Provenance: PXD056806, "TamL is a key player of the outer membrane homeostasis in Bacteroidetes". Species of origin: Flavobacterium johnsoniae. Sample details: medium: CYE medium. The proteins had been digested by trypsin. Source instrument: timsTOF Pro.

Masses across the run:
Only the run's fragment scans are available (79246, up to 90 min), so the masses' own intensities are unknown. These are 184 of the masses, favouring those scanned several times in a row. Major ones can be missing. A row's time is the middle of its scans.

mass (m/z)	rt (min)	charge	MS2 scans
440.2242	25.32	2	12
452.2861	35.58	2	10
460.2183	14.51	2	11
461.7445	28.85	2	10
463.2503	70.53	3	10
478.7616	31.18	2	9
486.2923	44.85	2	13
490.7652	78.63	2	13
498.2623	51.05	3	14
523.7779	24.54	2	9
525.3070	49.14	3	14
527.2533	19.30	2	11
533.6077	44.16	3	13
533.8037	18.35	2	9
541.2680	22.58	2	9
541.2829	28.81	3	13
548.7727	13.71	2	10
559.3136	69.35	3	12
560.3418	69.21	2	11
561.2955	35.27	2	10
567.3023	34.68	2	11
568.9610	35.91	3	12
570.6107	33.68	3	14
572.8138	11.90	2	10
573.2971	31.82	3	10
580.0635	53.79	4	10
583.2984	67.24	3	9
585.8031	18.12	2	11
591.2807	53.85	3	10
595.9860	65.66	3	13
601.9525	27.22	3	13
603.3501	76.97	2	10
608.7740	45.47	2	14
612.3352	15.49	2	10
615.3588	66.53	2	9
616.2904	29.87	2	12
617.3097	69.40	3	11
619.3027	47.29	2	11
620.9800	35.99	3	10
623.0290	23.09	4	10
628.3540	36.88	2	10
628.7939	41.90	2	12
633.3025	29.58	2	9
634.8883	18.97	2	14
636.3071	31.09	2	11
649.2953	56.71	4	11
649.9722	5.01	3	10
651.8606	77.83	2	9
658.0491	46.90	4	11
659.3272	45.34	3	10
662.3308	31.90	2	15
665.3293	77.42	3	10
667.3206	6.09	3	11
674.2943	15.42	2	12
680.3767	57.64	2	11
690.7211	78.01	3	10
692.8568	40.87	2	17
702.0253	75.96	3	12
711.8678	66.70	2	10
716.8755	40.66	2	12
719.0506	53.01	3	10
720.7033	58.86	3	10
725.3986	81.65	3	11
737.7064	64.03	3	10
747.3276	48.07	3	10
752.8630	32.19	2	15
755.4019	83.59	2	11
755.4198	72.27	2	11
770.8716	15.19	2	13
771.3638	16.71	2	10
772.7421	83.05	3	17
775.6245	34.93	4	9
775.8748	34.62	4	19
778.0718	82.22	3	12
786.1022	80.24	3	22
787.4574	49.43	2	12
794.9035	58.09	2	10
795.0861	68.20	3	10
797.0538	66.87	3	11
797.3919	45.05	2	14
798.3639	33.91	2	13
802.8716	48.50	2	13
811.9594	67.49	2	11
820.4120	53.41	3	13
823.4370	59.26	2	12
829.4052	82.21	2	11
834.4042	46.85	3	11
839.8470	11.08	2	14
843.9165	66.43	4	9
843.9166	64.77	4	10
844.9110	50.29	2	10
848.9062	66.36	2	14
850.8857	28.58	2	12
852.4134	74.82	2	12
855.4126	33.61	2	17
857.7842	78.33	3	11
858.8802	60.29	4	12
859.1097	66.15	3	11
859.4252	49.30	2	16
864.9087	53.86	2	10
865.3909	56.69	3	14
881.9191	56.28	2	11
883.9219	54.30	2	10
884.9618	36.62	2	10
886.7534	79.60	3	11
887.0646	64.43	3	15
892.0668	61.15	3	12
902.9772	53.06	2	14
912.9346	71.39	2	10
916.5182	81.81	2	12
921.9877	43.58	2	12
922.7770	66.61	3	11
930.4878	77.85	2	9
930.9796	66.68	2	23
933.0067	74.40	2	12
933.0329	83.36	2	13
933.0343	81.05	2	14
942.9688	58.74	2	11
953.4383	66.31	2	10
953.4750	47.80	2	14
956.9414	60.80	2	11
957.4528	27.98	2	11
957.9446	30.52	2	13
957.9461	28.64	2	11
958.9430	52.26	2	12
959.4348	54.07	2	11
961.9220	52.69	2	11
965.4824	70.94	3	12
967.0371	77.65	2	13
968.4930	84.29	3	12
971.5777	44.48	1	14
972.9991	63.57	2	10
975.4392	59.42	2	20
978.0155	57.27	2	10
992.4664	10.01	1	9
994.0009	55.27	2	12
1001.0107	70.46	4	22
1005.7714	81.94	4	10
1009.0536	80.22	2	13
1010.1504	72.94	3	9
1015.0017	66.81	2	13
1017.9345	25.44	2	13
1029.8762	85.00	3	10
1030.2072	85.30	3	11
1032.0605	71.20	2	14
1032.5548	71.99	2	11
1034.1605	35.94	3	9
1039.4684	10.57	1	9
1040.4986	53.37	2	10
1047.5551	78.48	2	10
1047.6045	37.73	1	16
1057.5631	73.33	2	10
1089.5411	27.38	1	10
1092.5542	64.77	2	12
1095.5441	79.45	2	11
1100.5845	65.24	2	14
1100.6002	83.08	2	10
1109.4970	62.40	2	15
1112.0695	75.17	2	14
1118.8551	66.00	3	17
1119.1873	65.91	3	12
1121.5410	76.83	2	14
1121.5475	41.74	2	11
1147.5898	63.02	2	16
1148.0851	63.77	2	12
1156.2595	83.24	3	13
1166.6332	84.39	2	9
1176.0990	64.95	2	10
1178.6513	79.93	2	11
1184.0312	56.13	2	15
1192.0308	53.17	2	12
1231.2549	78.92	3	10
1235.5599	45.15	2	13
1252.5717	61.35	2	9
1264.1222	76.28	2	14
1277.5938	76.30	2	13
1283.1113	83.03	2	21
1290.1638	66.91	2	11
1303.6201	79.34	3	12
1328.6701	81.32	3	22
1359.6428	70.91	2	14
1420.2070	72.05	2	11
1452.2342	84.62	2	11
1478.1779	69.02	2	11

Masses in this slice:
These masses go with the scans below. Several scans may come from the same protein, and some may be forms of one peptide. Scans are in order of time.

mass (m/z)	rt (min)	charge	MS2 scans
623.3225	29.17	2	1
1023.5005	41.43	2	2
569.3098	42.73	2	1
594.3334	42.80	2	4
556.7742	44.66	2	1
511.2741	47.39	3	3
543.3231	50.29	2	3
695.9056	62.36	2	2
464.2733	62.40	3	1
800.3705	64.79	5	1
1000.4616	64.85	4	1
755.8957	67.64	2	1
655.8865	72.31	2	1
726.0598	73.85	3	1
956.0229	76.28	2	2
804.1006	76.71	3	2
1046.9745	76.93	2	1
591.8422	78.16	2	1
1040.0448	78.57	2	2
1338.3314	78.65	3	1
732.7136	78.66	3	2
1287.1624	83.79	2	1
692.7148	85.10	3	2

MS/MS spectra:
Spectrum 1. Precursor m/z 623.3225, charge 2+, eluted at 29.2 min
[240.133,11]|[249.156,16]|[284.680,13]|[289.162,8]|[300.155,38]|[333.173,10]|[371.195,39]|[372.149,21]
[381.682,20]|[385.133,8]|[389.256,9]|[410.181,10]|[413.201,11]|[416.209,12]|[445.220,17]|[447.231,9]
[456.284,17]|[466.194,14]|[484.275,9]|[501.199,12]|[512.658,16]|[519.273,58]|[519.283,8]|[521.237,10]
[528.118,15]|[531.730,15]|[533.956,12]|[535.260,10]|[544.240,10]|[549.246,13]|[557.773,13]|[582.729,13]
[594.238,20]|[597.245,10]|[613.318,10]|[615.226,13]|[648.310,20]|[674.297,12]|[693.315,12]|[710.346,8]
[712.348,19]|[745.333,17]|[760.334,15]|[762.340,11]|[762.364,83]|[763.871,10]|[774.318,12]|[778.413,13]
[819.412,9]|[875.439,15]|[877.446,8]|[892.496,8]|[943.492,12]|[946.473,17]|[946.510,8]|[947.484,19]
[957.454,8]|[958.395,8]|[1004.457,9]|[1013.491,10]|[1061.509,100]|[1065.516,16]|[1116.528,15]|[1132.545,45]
First choice: IADAINESVDAK (confidence 99%)
From: AsmA-like C-terminal region (SAMN05444388_101196, A0A1M5G061)
Assigned peaks: 300.155 b(3) | 333.173 y(3) | 371.195 b(4) | 381.682 y(7)²⁺ | 484.275 b(5) | 519.273 y(5) | 557.773 y(11)-H2O²⁺ | 648.310 y(6) | 710.346 b(7)-NH3 | 745.333 y(7)-NH3 | 762.364 y(7) | 875.439 y(8) | 946.473 y(9) | 947.484 y(9) iso1 | 1061.509 y(10) | 1132.545 y(11)

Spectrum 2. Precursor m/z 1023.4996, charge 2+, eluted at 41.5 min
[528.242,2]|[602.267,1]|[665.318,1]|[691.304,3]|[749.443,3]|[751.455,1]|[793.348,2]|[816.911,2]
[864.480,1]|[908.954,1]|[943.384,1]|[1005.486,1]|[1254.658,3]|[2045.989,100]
First choice: NDIANYTTTTSDHGPVIAR (confidence 90%)
From: Endonuclease/exonuclease/phosphatase (Fjoh_0074, A5FNW0)
Assigned peaks: 528.242 b(5) | 691.304 b(6) | 749.443 y(7) | 816.911 y(15)²⁺ | 864.480 y(8) | 908.954 y(17)²⁺ | 1254.658 y(12) | 2045.989 p

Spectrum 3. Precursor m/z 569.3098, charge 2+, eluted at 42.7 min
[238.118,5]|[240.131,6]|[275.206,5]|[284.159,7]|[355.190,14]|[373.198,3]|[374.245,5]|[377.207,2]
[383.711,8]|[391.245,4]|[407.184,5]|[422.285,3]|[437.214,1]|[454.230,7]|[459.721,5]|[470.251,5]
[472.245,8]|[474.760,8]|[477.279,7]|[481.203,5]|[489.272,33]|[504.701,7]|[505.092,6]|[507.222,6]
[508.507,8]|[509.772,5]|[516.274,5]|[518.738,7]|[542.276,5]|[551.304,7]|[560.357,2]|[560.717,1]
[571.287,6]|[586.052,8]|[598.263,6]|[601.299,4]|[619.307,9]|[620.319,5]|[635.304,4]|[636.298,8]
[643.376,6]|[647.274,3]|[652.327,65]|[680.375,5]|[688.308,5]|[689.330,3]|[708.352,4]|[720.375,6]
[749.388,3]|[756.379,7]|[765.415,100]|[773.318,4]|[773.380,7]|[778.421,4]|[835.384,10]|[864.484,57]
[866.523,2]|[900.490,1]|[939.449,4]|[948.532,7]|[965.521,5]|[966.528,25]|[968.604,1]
First choice: ATTVLYDNLK (confidence 99%)
From: AsmA-like C-terminal region (SAMN05444388_101196, A0A1M5G061)
Assigned peaks: 374.245 y(3) | 472.245 y(4)-NH3 | 474.760 y(8)-NH3²⁺ | 489.272 y(4) | 635.304 y(5)-NH3 | 652.327 y(5) | 765.415 y(6) | 864.484 y(7) | 965.521 y(8)

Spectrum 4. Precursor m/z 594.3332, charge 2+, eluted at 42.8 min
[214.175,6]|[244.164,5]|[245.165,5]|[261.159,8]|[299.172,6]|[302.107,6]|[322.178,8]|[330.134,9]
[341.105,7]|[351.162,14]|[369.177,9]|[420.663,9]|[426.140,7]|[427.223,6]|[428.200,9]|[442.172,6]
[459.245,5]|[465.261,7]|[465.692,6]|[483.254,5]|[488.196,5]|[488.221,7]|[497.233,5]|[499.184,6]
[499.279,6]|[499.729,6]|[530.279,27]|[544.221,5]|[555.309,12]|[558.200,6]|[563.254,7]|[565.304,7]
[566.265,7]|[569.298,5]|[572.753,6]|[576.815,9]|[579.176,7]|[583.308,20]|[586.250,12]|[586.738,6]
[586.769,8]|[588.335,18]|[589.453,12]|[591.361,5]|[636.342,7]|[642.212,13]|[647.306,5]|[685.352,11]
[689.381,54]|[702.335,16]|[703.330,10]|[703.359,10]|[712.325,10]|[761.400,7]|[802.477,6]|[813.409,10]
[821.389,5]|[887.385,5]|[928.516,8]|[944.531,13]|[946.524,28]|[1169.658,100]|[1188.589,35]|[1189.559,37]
First choice: QIGSLTGSSLPK (confidence 99%)
From: Endonuclease/exonuclease/phosphatase (Fjoh_0074, A5FNW0)
Assigned peaks: 244.164 y(2) | 299.172 b(3) | 369.177 b(4)-NH3 | 499.279 b(5) | 583.308 b(6)-NH3 | 588.335 y(6) | 689.381 y(7) | 802.477 y(8) | 813.409 b(9)-H2O | 928.516 y(10)-H2O | 946.524 y(10)

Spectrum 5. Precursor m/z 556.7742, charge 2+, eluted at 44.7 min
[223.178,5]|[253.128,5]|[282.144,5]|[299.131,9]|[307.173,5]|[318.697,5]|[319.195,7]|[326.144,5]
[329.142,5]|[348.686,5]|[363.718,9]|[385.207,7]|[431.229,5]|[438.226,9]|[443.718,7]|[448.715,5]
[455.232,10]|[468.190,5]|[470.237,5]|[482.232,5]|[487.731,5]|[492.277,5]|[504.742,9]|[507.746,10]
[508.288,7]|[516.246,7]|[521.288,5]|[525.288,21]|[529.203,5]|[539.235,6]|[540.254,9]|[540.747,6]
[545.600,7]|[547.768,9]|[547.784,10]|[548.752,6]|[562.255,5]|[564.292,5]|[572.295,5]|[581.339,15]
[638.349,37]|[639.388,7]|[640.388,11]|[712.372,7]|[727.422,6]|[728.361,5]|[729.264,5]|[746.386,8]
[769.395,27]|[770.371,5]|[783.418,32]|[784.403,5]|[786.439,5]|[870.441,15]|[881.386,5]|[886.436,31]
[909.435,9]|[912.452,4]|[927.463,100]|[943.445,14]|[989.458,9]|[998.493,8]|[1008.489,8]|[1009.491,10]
First choice: NAGTMSLSGFK (confidence 99%)
From: AsmA-like C-terminal region (SAMN05444388_101196, A0A1M5G061)
Assigned peaks: 326.144 b(4)-H2O | 385.207 y(7)²⁺ | 438.226 y(4) | 455.232 y(9)-H2O²⁺ | 547.768 p-H2O²⁺ | 638.349 y(6) | 769.395 y(7) | 870.441 y(8) | 909.435 y(9)-H2O | 927.463 y(9) | 998.493 y(10)

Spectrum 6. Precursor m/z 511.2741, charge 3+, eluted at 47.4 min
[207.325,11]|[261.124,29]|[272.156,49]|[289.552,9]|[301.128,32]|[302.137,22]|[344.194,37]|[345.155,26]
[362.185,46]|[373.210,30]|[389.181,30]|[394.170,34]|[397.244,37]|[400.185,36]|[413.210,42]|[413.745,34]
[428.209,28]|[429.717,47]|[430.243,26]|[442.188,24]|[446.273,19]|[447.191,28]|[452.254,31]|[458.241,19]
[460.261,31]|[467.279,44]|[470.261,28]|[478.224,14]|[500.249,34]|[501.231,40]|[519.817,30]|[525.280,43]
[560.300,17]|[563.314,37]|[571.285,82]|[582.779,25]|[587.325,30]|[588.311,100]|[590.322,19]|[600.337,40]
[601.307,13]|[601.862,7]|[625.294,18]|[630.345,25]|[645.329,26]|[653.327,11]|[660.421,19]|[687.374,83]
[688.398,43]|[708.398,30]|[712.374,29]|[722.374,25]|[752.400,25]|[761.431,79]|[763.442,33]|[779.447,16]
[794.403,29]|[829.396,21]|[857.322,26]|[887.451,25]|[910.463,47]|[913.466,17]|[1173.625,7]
First choice: SAVTSLASQVANQQK (confidence 90%)
From: AsmA-like C-terminal region (SAMN05444388_101196, A0A1M5G061)
Assigned peaks: 344.194 y(6)²⁺ | 373.210 TSLA internal | 428.209 b(5)-H2O | 500.249 y(4)-NH3 | 571.285 y(5)-NH3 | 587.325 y(11)²⁺ | 588.311 y(5) | 630.345 b(7) | 687.374 y(6) | 1173.625 y(11)

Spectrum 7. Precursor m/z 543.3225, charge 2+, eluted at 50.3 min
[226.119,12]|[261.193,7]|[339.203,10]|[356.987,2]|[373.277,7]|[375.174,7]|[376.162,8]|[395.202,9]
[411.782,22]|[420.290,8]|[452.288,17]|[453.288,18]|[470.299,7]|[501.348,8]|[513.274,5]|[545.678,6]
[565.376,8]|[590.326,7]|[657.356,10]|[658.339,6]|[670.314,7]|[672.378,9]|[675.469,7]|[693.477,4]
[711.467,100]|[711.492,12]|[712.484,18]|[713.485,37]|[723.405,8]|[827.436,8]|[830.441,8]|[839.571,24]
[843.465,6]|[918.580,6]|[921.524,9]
First choice: MDKPLAGILK (confidence 90%)
From: AsmA-like C-terminal region (SAMN05444388_101196, A0A1M5G061)
Assigned peaks: 339.203 PLAG internal | 373.277 y(3) | 375.174 b(3) | 411.782 y(8)-NH3²⁺ | 420.290 y(8)²⁺ | 452.288 PLAGI internal | 501.348 y(5) | 711.467 y(7) | 839.571 y(8) | 921.524 b(9)-H2O

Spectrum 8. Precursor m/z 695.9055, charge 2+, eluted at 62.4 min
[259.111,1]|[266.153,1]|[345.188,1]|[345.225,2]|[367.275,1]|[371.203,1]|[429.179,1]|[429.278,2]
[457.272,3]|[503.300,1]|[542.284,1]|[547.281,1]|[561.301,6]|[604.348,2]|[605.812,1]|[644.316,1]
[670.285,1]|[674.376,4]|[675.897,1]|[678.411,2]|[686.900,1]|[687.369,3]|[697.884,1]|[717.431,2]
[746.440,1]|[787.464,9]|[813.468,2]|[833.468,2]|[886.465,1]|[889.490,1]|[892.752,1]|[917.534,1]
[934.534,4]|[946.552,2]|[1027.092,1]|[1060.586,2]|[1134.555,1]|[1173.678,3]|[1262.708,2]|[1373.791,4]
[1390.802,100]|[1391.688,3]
First choice: KSQLFLISEAVR (confidence 99%)
From: L-aspartate oxidase (SAMN05444388_11231, A0A1M5TTA7)
Assigned peaks: 345.225 y(3) | 429.278 a(4) | 457.272 b(4) | 561.301 y(5) | 604.348 b(5) | 674.376 y(6) | 686.900 p-H2O²⁺ | 717.431 b(6) | 787.464 y(7) | 917.534 b(8) | 934.534 y(8) | 1262.708 y(11) | 1390.802 p

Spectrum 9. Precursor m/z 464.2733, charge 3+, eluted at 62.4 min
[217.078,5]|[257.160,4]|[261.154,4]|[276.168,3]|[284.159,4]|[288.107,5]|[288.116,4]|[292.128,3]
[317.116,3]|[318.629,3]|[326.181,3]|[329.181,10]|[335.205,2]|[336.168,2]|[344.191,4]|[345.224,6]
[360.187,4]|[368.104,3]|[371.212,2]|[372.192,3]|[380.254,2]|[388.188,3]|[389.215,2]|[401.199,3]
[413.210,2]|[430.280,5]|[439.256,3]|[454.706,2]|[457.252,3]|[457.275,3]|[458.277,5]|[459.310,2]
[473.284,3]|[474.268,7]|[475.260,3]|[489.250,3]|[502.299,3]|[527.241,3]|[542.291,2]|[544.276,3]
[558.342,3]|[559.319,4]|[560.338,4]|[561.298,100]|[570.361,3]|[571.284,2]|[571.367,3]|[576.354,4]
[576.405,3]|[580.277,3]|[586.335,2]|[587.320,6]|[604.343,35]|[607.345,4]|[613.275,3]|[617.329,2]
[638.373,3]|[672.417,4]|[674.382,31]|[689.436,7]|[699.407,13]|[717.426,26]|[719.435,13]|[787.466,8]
Same neutral mass as scan 8, in a different charge state and at about the same time. The peaks in common include that scan's b(4), b(5), b(6), y(3), y(5), y(6) and y(7).
First choice: KSQLFLISEAVR (confidence 99%)
From: L-aspartate oxidase (SAMN05444388_11231, A0A1M5TTA7)
Assigned peaks: 257.160 y(2)-NH3 | 288.116 SEA internal | 326.181 b(3)-H2O | 329.181 y(6)-NH3²⁺ | 344.191 b(3) | 345.224 y(3) | 389.215 QLF internal | 401.199 ISEA internal | 457.275 b(4) | 474.268 y(4) | 502.299 QLFL internal | 544.276 y(5)-NH3 | 559.319 b(10)²⁺ | 561.298 y(5) | 586.335 b(5)-H2O | 587.320 b(5)-NH3 | 604.343 b(5) | 674.382 y(6) | 689.436 a(6) | 717.426 b(6) | 787.466 y(7)

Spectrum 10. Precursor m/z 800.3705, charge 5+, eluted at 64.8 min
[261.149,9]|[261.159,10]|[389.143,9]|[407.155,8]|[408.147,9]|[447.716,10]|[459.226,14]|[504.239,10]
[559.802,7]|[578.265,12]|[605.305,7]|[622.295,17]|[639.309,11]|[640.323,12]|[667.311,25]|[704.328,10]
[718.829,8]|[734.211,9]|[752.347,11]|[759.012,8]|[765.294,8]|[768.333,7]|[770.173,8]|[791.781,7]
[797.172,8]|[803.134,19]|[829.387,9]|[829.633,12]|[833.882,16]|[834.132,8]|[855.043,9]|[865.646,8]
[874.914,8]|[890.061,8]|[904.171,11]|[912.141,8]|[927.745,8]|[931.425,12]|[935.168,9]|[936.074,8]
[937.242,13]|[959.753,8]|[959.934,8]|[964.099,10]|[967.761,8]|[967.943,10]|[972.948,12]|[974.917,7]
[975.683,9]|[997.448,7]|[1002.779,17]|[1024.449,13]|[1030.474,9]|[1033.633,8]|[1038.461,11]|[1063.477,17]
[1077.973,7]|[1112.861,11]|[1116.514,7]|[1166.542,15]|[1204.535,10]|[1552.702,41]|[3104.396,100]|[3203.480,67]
First choice: LFENYQVVDLNTETKENETHC[Carbamidomethyl]TGAFFYDKNENK (confidence 60%)
From: L-aspartate oxidase (SAMN05444388_11231, A0A1M5TTA7), if the peptide is right
Assigned peaks: 261.159 b(2) | 389.143 ENY-H2O internal | 407.155 ENY internal | 504.239 b(4) | 667.311 b(5) | 964.099 y(24)³⁺ | 1552.702 y(26)²⁺ | 3104.396 y(26) | 3203.480 y(27)

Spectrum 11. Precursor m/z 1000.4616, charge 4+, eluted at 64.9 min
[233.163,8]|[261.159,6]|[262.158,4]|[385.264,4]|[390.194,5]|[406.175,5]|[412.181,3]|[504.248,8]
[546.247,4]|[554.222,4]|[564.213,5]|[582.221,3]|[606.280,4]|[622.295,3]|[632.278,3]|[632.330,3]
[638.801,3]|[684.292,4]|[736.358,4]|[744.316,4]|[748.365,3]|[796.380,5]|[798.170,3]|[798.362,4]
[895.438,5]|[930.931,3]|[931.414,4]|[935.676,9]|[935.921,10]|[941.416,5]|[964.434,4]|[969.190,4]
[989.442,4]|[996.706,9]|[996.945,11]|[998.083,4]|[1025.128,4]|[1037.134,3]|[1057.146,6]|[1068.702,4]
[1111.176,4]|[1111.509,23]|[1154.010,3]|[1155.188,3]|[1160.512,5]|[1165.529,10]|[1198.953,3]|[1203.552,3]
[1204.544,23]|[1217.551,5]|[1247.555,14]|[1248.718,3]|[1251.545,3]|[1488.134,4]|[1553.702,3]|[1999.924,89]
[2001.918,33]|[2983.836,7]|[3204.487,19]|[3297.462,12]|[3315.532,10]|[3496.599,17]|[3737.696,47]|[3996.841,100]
First choice: LFENYQVVDLNTETKENETHC[Carbamidomethyl]TGAFFYDKNENK isolated at M+1 (confidence 10%); else LFEN[Deamidated]YQVVDLNTETKENETHC[Carbamidomethyl]TGAFFYDKNENK (confidence 5%); else LFENYQ[Deamidated]VVDLNTETKENETHC[Carbamidomethyl]TGAFFYDKNENK (confidence 5%); else LFENYQVVDLNTETKENETHC[Carbamidomethyl]TGAFFYDKN[Deamidated]ENK (confidence 5%)
From: L-aspartate oxidase (SAMN05444388_11231, A0A1M5TTA7), if the peptide is right
Assigned peaks, assuming the first: 233.163 a(2) | 261.159 b(2) | 390.194 y(3) | 504.248 b(4) | 632.330 y(5) | 1111.176 y(28)³⁺ | 1111.509 y(28)³⁺ iso1 | 1165.529 b(29)³⁺ | 1203.552 b(30)³⁺ | 1204.544 y(9) | 3737.696 b(31)

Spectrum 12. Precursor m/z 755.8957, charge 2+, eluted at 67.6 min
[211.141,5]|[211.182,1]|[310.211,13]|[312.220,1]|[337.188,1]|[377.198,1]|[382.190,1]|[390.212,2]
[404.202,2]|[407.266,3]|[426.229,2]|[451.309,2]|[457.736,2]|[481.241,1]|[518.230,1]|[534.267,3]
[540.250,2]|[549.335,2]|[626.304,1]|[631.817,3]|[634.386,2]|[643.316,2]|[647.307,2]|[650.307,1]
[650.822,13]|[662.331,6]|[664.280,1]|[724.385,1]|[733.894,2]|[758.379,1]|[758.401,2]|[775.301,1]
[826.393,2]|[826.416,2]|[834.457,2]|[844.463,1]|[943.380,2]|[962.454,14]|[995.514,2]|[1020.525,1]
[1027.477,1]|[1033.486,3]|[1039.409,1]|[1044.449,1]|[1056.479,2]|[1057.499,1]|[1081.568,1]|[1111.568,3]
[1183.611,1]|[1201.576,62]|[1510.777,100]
First choice: PIVPAAHYQC[Carbamidomethyl]GGIK (confidence 99%)
From: L-aspartate oxidase (SAMN05444388_11231, A0A1M5TTA7)
Assigned peaks: 211.141 b(2) | 310.211 b(3) | 407.266 b(4) | 534.267 y(5) | 549.335 b(6) | 626.304 b(12)²⁺ | 650.822 y(12)²⁺ | 662.331 y(6) | 962.454 y(8) | 1033.486 y(9) | 1201.576 y(11) | 1510.777 p

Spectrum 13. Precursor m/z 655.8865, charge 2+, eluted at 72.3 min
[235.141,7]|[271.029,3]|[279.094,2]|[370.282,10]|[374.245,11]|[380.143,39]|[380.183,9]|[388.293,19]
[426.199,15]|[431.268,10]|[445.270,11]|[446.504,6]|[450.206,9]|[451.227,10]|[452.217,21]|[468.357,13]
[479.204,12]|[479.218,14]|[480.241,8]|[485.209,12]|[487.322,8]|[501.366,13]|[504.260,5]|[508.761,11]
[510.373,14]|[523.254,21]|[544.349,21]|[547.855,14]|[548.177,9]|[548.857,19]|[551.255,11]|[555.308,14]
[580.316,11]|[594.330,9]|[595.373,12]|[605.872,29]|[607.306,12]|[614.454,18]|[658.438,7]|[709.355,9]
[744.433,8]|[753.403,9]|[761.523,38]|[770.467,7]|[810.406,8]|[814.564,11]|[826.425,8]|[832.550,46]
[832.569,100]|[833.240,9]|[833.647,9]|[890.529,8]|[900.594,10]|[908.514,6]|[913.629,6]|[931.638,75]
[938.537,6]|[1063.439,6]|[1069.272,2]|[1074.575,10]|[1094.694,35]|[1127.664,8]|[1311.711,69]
First choice: TDYVAFLILKK (confidence 99%)
From: L-aspartate oxidase (SAMN05444388_11231, A0A1M5TTA7)
Assigned peaks: 370.282 y(3)-H2O | 374.245 FLI internal | 380.143 b(3) | 388.293 y(3) | 431.268 VAFL internal | 468.357 LILK internal | 479.218 b(4) | 547.855 y(9)²⁺ | 614.454 y(5) | 761.523 y(6) | 810.406 b(7) | 832.569 y(7) | 931.638 y(8) | 1094.694 y(9)

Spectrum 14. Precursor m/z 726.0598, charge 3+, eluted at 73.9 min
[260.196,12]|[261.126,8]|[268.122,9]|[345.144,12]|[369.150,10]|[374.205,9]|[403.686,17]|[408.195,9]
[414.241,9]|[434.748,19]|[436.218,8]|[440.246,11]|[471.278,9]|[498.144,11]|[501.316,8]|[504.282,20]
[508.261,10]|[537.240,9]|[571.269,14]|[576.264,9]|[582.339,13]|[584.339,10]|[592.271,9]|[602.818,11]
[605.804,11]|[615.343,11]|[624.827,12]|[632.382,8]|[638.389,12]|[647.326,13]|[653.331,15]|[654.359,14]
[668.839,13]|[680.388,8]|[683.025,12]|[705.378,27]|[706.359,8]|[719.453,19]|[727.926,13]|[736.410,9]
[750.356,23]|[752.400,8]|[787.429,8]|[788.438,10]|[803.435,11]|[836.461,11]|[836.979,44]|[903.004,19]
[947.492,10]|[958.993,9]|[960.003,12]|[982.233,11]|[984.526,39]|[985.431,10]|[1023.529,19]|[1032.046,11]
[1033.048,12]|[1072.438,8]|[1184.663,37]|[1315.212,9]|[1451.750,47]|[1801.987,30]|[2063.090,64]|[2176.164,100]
First choice: LPYMVTLETNLNGVKNEIK (confidence 90%)
From: Endonuclease/exonuclease/phosphatase (Fjoh_0074, A5FNW0)
Assigned peaks: 260.196 y(2) | 374.205 b(3) | 615.343 y(11)²⁺ | 736.410 y(13)²⁺ | 836.461 y(15)²⁺ | 947.492 b(8) | 958.993 b(17)²⁺ | 1023.529 y(18)-NH3²⁺ | 1032.046 y(18)²⁺ | 2063.090 y(18) | 2176.164 p

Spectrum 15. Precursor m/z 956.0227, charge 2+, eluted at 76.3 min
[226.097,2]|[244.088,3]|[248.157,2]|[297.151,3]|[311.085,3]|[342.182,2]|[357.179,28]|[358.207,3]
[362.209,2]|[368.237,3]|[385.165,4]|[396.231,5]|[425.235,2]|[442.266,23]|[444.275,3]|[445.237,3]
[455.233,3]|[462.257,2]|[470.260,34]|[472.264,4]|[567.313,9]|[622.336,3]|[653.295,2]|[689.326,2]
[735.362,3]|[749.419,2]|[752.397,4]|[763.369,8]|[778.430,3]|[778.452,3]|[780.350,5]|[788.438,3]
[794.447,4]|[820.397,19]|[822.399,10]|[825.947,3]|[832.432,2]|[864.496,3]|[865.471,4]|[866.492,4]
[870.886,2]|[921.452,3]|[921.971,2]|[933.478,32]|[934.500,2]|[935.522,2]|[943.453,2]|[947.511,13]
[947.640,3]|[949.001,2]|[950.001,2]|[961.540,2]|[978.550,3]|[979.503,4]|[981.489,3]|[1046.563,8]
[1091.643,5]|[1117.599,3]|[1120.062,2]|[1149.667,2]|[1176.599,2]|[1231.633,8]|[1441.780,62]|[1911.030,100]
First choice: LENIPINAIIGGNFSNPK (confidence 99%)
From: AsmA-like C-terminal region (SAMN05444388_101196, A0A1M5G061)
Assigned peaks: 357.179 b(3) | 358.207 y(3) | 442.266 a(4) | 445.237 y(4) | 470.260 b(4) | 567.313 b(5) | 689.326 y(6)-NH3 | 763.369 y(7) | 794.447 b(7) | 820.397 y(8) | 825.947 y(16)-H2O²⁺ | 865.471 b(8) | 933.478 y(9) | 947.511 p-NH3²⁺ | 961.540 b(9)-NH3 | 978.550 b(9) | 1046.563 y(10) | 1091.643 b(10) | 1117.599 y(11) | 1231.633 y(12) | 1441.780 y(14) | 1911.030 p

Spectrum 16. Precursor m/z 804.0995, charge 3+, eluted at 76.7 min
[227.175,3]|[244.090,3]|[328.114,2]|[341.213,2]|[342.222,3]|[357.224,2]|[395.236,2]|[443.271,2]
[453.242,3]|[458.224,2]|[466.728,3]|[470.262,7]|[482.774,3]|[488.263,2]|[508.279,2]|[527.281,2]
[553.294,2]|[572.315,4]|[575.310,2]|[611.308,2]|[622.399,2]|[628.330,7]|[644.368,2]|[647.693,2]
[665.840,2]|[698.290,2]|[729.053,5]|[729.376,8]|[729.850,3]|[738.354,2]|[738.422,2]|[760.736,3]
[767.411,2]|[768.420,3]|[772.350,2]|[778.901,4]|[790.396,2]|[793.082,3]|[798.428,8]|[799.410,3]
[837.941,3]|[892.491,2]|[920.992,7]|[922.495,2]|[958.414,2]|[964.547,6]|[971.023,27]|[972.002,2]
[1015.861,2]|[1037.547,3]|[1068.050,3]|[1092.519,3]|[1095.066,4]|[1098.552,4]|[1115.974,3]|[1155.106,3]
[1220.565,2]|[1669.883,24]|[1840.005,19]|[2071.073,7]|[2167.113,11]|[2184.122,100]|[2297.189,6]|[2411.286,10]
First choice: IINETGILNDTYVNLDKLSFK (confidence 99%)
From: AsmA-like C-terminal region (SAMN05444388_101196, A0A1M5G061)
Assigned peaks: 227.175 b(2) | 341.213 b(3) | 453.242 b(4)-NH3 | 458.224 INET internal | 470.262 b(4) | 482.774 y(8)²⁺ | 553.294 b(5)-H2O | 611.308 b(6)-NH3 | 622.399 y(5) | 628.330 b(6) | 778.901 y(13)²⁺ | 798.428 p-NH3³⁺ | 964.547 y(8) | 971.023 y(17)²⁺ | 1669.883 y(14) | 1840.005 y(16) | 2167.113 y(19)-NH3 | 2184.122 y(19) | 2297.189 y(20)

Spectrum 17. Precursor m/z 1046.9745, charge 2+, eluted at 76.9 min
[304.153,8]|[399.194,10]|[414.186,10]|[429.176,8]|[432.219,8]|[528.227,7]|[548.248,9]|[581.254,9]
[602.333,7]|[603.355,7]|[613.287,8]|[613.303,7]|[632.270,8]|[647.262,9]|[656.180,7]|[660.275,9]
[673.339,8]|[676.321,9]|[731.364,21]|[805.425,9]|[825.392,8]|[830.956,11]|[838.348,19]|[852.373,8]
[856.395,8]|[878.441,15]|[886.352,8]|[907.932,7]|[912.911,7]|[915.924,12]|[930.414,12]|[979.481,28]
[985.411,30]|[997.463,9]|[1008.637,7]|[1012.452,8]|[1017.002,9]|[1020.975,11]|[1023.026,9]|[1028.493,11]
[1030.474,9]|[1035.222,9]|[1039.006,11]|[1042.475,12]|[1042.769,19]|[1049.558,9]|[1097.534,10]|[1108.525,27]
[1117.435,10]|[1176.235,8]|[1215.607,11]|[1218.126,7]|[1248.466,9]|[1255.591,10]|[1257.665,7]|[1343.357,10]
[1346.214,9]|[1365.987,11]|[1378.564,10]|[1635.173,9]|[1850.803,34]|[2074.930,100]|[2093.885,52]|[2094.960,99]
First choice: EISSEEYFETFENLAER (confidence 90%)
From: Regulatory protein RecX (Fjoh_0807, A5FLS3)
Assigned peaks: 528.227 b(5)-H2O | 731.364 y(6) | 838.348 b(7) | 878.441 y(7) | 979.481 y(8) | 985.411 b(8) | 1108.525 y(9) | 1255.591 y(10) | 1850.803 y(15)

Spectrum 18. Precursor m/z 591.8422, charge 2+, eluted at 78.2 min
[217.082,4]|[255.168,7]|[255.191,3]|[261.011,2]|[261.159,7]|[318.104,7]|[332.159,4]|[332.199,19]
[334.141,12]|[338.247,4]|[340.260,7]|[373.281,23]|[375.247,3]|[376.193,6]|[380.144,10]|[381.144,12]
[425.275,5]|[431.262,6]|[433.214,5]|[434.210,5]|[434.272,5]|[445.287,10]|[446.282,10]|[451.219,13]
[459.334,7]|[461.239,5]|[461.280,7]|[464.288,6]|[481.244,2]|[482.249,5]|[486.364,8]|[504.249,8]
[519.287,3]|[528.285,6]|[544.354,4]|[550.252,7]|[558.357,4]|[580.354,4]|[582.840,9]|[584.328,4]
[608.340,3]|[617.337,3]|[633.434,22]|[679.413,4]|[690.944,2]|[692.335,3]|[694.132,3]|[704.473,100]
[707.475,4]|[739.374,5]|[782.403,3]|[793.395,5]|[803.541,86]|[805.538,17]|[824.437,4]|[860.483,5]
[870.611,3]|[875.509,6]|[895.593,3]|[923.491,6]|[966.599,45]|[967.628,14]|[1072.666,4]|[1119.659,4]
Compared with scan 13, the neutral mass is about 128.09 Da lighter. Shared peaks include that scan's b(3). Moved by the same mass: that scan's y(5) to 486.364 (y(4) here), y(6) to 633.434 (y(5) here), y(7) to 704.473 (y(6) here), y(8) to 803.541 (y(7) here), y(9) to 966.599 (y(8) here).
First choice: TDYVAFLILK (confidence 99%)
From: L-aspartate oxidase (SAMN05444388_11231, A0A1M5TTA7)
Assigned peaks: 217.082 b(2) | 261.159 FL internal | 332.199 AFL internal | 340.260 LIL internal | 373.281 y(3) | 380.144 b(3) | 431.262 VAFL internal | 481.244 YVAF internal | 486.364 y(4) | 550.252 b(5) | 582.840 p-H2O²⁺ | 633.434 y(5) | 704.473 y(6) | 803.541 y(7) | 923.491 b(8) | 966.599 y(8)

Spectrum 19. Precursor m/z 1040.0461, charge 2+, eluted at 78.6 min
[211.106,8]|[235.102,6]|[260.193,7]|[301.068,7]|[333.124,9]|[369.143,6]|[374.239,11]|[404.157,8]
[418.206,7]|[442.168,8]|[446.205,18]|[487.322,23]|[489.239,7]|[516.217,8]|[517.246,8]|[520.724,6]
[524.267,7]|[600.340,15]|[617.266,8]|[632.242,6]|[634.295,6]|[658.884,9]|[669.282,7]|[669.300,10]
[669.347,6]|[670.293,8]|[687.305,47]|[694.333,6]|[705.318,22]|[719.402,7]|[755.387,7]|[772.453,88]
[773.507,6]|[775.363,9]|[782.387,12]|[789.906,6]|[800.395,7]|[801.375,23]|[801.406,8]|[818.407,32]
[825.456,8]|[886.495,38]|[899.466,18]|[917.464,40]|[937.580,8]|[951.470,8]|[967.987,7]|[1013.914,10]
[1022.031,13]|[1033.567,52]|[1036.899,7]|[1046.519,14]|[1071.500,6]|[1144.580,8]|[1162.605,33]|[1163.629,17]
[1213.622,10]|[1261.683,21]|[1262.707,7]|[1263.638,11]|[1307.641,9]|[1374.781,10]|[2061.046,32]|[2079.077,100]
First choice: SMNISTALVEFNPSTINLK (confidence 99%)
From: AsmA-like C-terminal region (SAMN05444388_101196, A0A1M5G061)
Assigned peaks: 260.193 y(2) | 333.124 b(3) | 374.239 y(3) | 446.205 b(4) | 487.322 y(4) | 516.217 b(5)-NH3 | 617.266 b(6)-NH3 | 634.295 b(6) | 687.305 b(7)-H2O | 705.318 b(7) | 772.453 y(7) | 800.395 b(8)-H2O | 801.375 b(8)-NH3 | 818.407 b(8) | 886.495 y(8) | 899.466 b(9)-H2O | 917.464 b(9) | 1033.567 y(9) | 1046.519 b(10) | 1144.580 y(10)-H2O | 1162.605 y(10) | 1261.683 y(11) | 1307.641 b(12) | 1374.781 y(12) | 2079.077 p

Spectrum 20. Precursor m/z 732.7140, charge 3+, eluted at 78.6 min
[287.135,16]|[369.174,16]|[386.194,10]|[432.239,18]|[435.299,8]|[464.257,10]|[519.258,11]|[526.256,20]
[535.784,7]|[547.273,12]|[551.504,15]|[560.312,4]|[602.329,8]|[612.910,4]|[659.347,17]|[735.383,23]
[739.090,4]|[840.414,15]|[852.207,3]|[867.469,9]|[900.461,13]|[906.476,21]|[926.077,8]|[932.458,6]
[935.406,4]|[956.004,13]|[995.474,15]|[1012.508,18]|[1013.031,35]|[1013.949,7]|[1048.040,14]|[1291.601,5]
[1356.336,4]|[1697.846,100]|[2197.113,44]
First choice: TANVLGESFDFINKIDEVGK (confidence 90%)
From: Endonuclease/exonuclease/phosphatase (Fjoh_0074, A5FNW0)
Assigned peaks: 287.135 b(3) | 369.174 b(4)-NH3 | 432.239 y(4) | 547.273 y(5) | 840.414 y(15)-H2O²⁺ | 1012.508 y(18)²⁺ | 1048.040 y(19)²⁺ | 1697.846 y(15)

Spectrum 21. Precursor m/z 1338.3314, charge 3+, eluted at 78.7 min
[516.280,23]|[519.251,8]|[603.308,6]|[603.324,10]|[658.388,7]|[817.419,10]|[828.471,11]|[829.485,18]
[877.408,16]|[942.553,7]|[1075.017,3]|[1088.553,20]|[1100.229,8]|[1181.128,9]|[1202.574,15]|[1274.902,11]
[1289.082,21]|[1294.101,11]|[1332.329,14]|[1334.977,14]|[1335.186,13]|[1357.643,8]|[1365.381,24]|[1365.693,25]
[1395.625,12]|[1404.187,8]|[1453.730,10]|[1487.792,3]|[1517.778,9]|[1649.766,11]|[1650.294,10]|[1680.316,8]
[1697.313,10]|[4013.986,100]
First choice: TVSVTGIGINPYVQGFNDANVLTNSGWTQYNVSGPTNK (confidence 60%)
From: Endonuclease/exonuclease/phosphatase (Fjoh_0074, A5FNW0), if the peptide is right
Assigned peaks: 516.280 y(5) | 603.308 y(6) | 658.388 b(7) | 828.471 b(9) | 877.408 y(16)²⁺ | 1332.329 p-H2O³⁺ | 1649.766 y(30)²⁺

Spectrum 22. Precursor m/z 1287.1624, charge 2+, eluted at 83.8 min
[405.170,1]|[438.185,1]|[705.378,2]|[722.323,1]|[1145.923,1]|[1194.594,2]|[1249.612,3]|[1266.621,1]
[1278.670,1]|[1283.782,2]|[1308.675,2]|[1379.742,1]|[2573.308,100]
First choice: TPTSSFTNFLGLIPSAYASSLDGVK (confidence 60%)
From: AsmA-like C-terminal region (SAMN05444388_101196, A0A1M5G061), if the peptide is right
Assigned peaks: 705.378 y(7) | 722.323 b(7) | 1194.594 y(12) | 1249.612 b(12)-NH3 | 1266.621 b(12) | 1278.670 p-NH3²⁺ | 1379.742 b(13) | 2573.308 p

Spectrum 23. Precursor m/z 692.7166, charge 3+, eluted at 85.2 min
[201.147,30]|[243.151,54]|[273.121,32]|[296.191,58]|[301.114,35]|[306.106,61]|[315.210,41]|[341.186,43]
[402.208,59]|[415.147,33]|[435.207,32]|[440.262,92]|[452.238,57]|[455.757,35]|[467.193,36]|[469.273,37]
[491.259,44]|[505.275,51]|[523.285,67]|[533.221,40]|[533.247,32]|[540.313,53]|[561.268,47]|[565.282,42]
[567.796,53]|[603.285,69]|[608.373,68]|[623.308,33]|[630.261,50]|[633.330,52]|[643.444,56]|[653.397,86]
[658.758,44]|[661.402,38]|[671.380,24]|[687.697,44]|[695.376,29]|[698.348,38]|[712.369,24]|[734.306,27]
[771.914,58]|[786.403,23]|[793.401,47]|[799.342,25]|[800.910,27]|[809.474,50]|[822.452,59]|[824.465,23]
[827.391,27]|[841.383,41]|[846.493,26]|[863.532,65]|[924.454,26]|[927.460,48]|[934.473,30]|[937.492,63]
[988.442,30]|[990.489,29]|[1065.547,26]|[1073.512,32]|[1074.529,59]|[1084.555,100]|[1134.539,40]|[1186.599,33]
First choice: ALINQLPLEFDGFIQMVK (confidence 90%)
From: AsmA-like C-terminal region (SAMN05444388_101196, A0A1M5G061)
Assigned peaks: 467.193 FDGF internal | 469.273 LINQ internal | 505.275 y(4) | 523.285 b(5)-NH3 | 540.313 b(5) | 653.397 b(6) | 712.369 y(12)²⁺ | 822.452 y(7) | 846.493 b(8)-NH3 | 863.532 b(8) | 937.492 y(8) | 1084.555 y(9)

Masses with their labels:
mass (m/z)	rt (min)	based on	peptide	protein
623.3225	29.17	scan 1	IADAINESVDAK	AsmA-like C-terminal region (A0A1M5G061)
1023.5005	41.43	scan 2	NDIANYTTTTSDHGPVIAR	Endonuclease/exonuclease/phosphatase (A5FNW0)
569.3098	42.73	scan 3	ATTVLYDNLK	AsmA-like C-terminal region (A0A1M5G061)
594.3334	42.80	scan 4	QIGSLTGSSLPK	Endonuclease/exonuclease/phosphatase (A5FNW0)
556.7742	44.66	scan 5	NAGTMSLSGFK	AsmA-like C-terminal region (A0A1M5G061)
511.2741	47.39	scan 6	SAVTSLASQVANQQK	AsmA-like C-terminal region (A0A1M5G061)
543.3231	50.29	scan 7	MDKPLAGILK	AsmA-like C-terminal region (A0A1M5G061)
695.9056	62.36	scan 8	KSQLFLISEAVR	L-aspartate oxidase (A0A1M5TTA7)
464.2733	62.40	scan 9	KSQLFLISEAVR	L-aspartate oxidase (A0A1M5TTA7)
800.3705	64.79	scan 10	LFENYQVVDLNTETKENETHC[Carbamidomethyl]TGAFFYDKNENK (uncertain)	L-aspartate oxidase (A0A1M5TTA7), if the peptide is right
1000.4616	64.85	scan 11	LFENYQVVDLNTETKENETHC[Carbamidomethyl]TGAFFYDKNENK isolated at M+1 (only a guess)	L-aspartate oxidase (A0A1M5TTA7), if the peptide is right
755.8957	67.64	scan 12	PIVPAAHYQC[Carbamidomethyl]GGIK	L-aspartate oxidase (A0A1M5TTA7)
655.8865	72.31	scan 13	TDYVAFLILKK	L-aspartate oxidase (A0A1M5TTA7)
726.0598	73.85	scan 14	LPYMVTLETNLNGVKNEIK	Endonuclease/exonuclease/phosphatase (A5FNW0)
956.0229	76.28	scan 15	LENIPINAIIGGNFSNPK	AsmA-like C-terminal region (A0A1M5G061)
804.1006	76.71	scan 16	IINETGILNDTYVNLDKLSFK	AsmA-like C-terminal region (A0A1M5G061)
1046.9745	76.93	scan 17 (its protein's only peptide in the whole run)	EISSEEYFETFENLAER	Regulatory protein RecX (A5FLS3) (rests on one peptide)
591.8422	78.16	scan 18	TDYVAFLILK	L-aspartate oxidase (A0A1M5TTA7)
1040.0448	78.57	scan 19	SMNISTALVEFNPSTINLK	AsmA-like C-terminal region (A0A1M5G061)
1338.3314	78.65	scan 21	TVSVTGIGINPYVQGFNDANVLTNSGWTQYNVSGPTNK (uncertain)	Endonuclease/exonuclease/phosphatase (A5FNW0), if the peptide is right
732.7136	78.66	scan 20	TANVLGESFDFINKIDEVGK	Endonuclease/exonuclease/phosphatase (A5FNW0)
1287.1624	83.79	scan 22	TPTSSFTNFLGLIPSAYASSLDGVK (uncertain)	AsmA-like C-terminal region (A0A1M5G061), if the peptide is right
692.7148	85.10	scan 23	ALINQLPLEFDGFIQMVK	AsmA-like C-terminal region (A0A1M5G061)

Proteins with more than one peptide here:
- Scans 1, 3, 5, 6, 7, 15, 16, 19 and 23: 9 peptides of AsmA-like C-terminal region (SAMN05444388_101196, A0A1M5G061). These scans cover residues 35-46, 240-257, 344-364, 406-415, 437-447, 455-473, 554-563, 774-791 and 798-812 of its 867 residues. Scan 22 may belong here too.
- Scans 2, 4, 14 and 20: 4 peptides of Endonuclease/exonuclease/phosphatase (Fjoh_0074, A5FNW0). These scans cover residues 243-262, 721-732, 876-894 and 1013-1031 of its 1133 residues. Scan 21 may belong here too.
- Scans 8, 9, 12, 13 and 18: 4 peptides of L-aspartate oxidase (SAMN05444388_11231, A0A1M5TTA7). These scans cover residues 245-256, 338-351 and 424-434 of its 507 residues. Scans 10 and 11 may belong here too.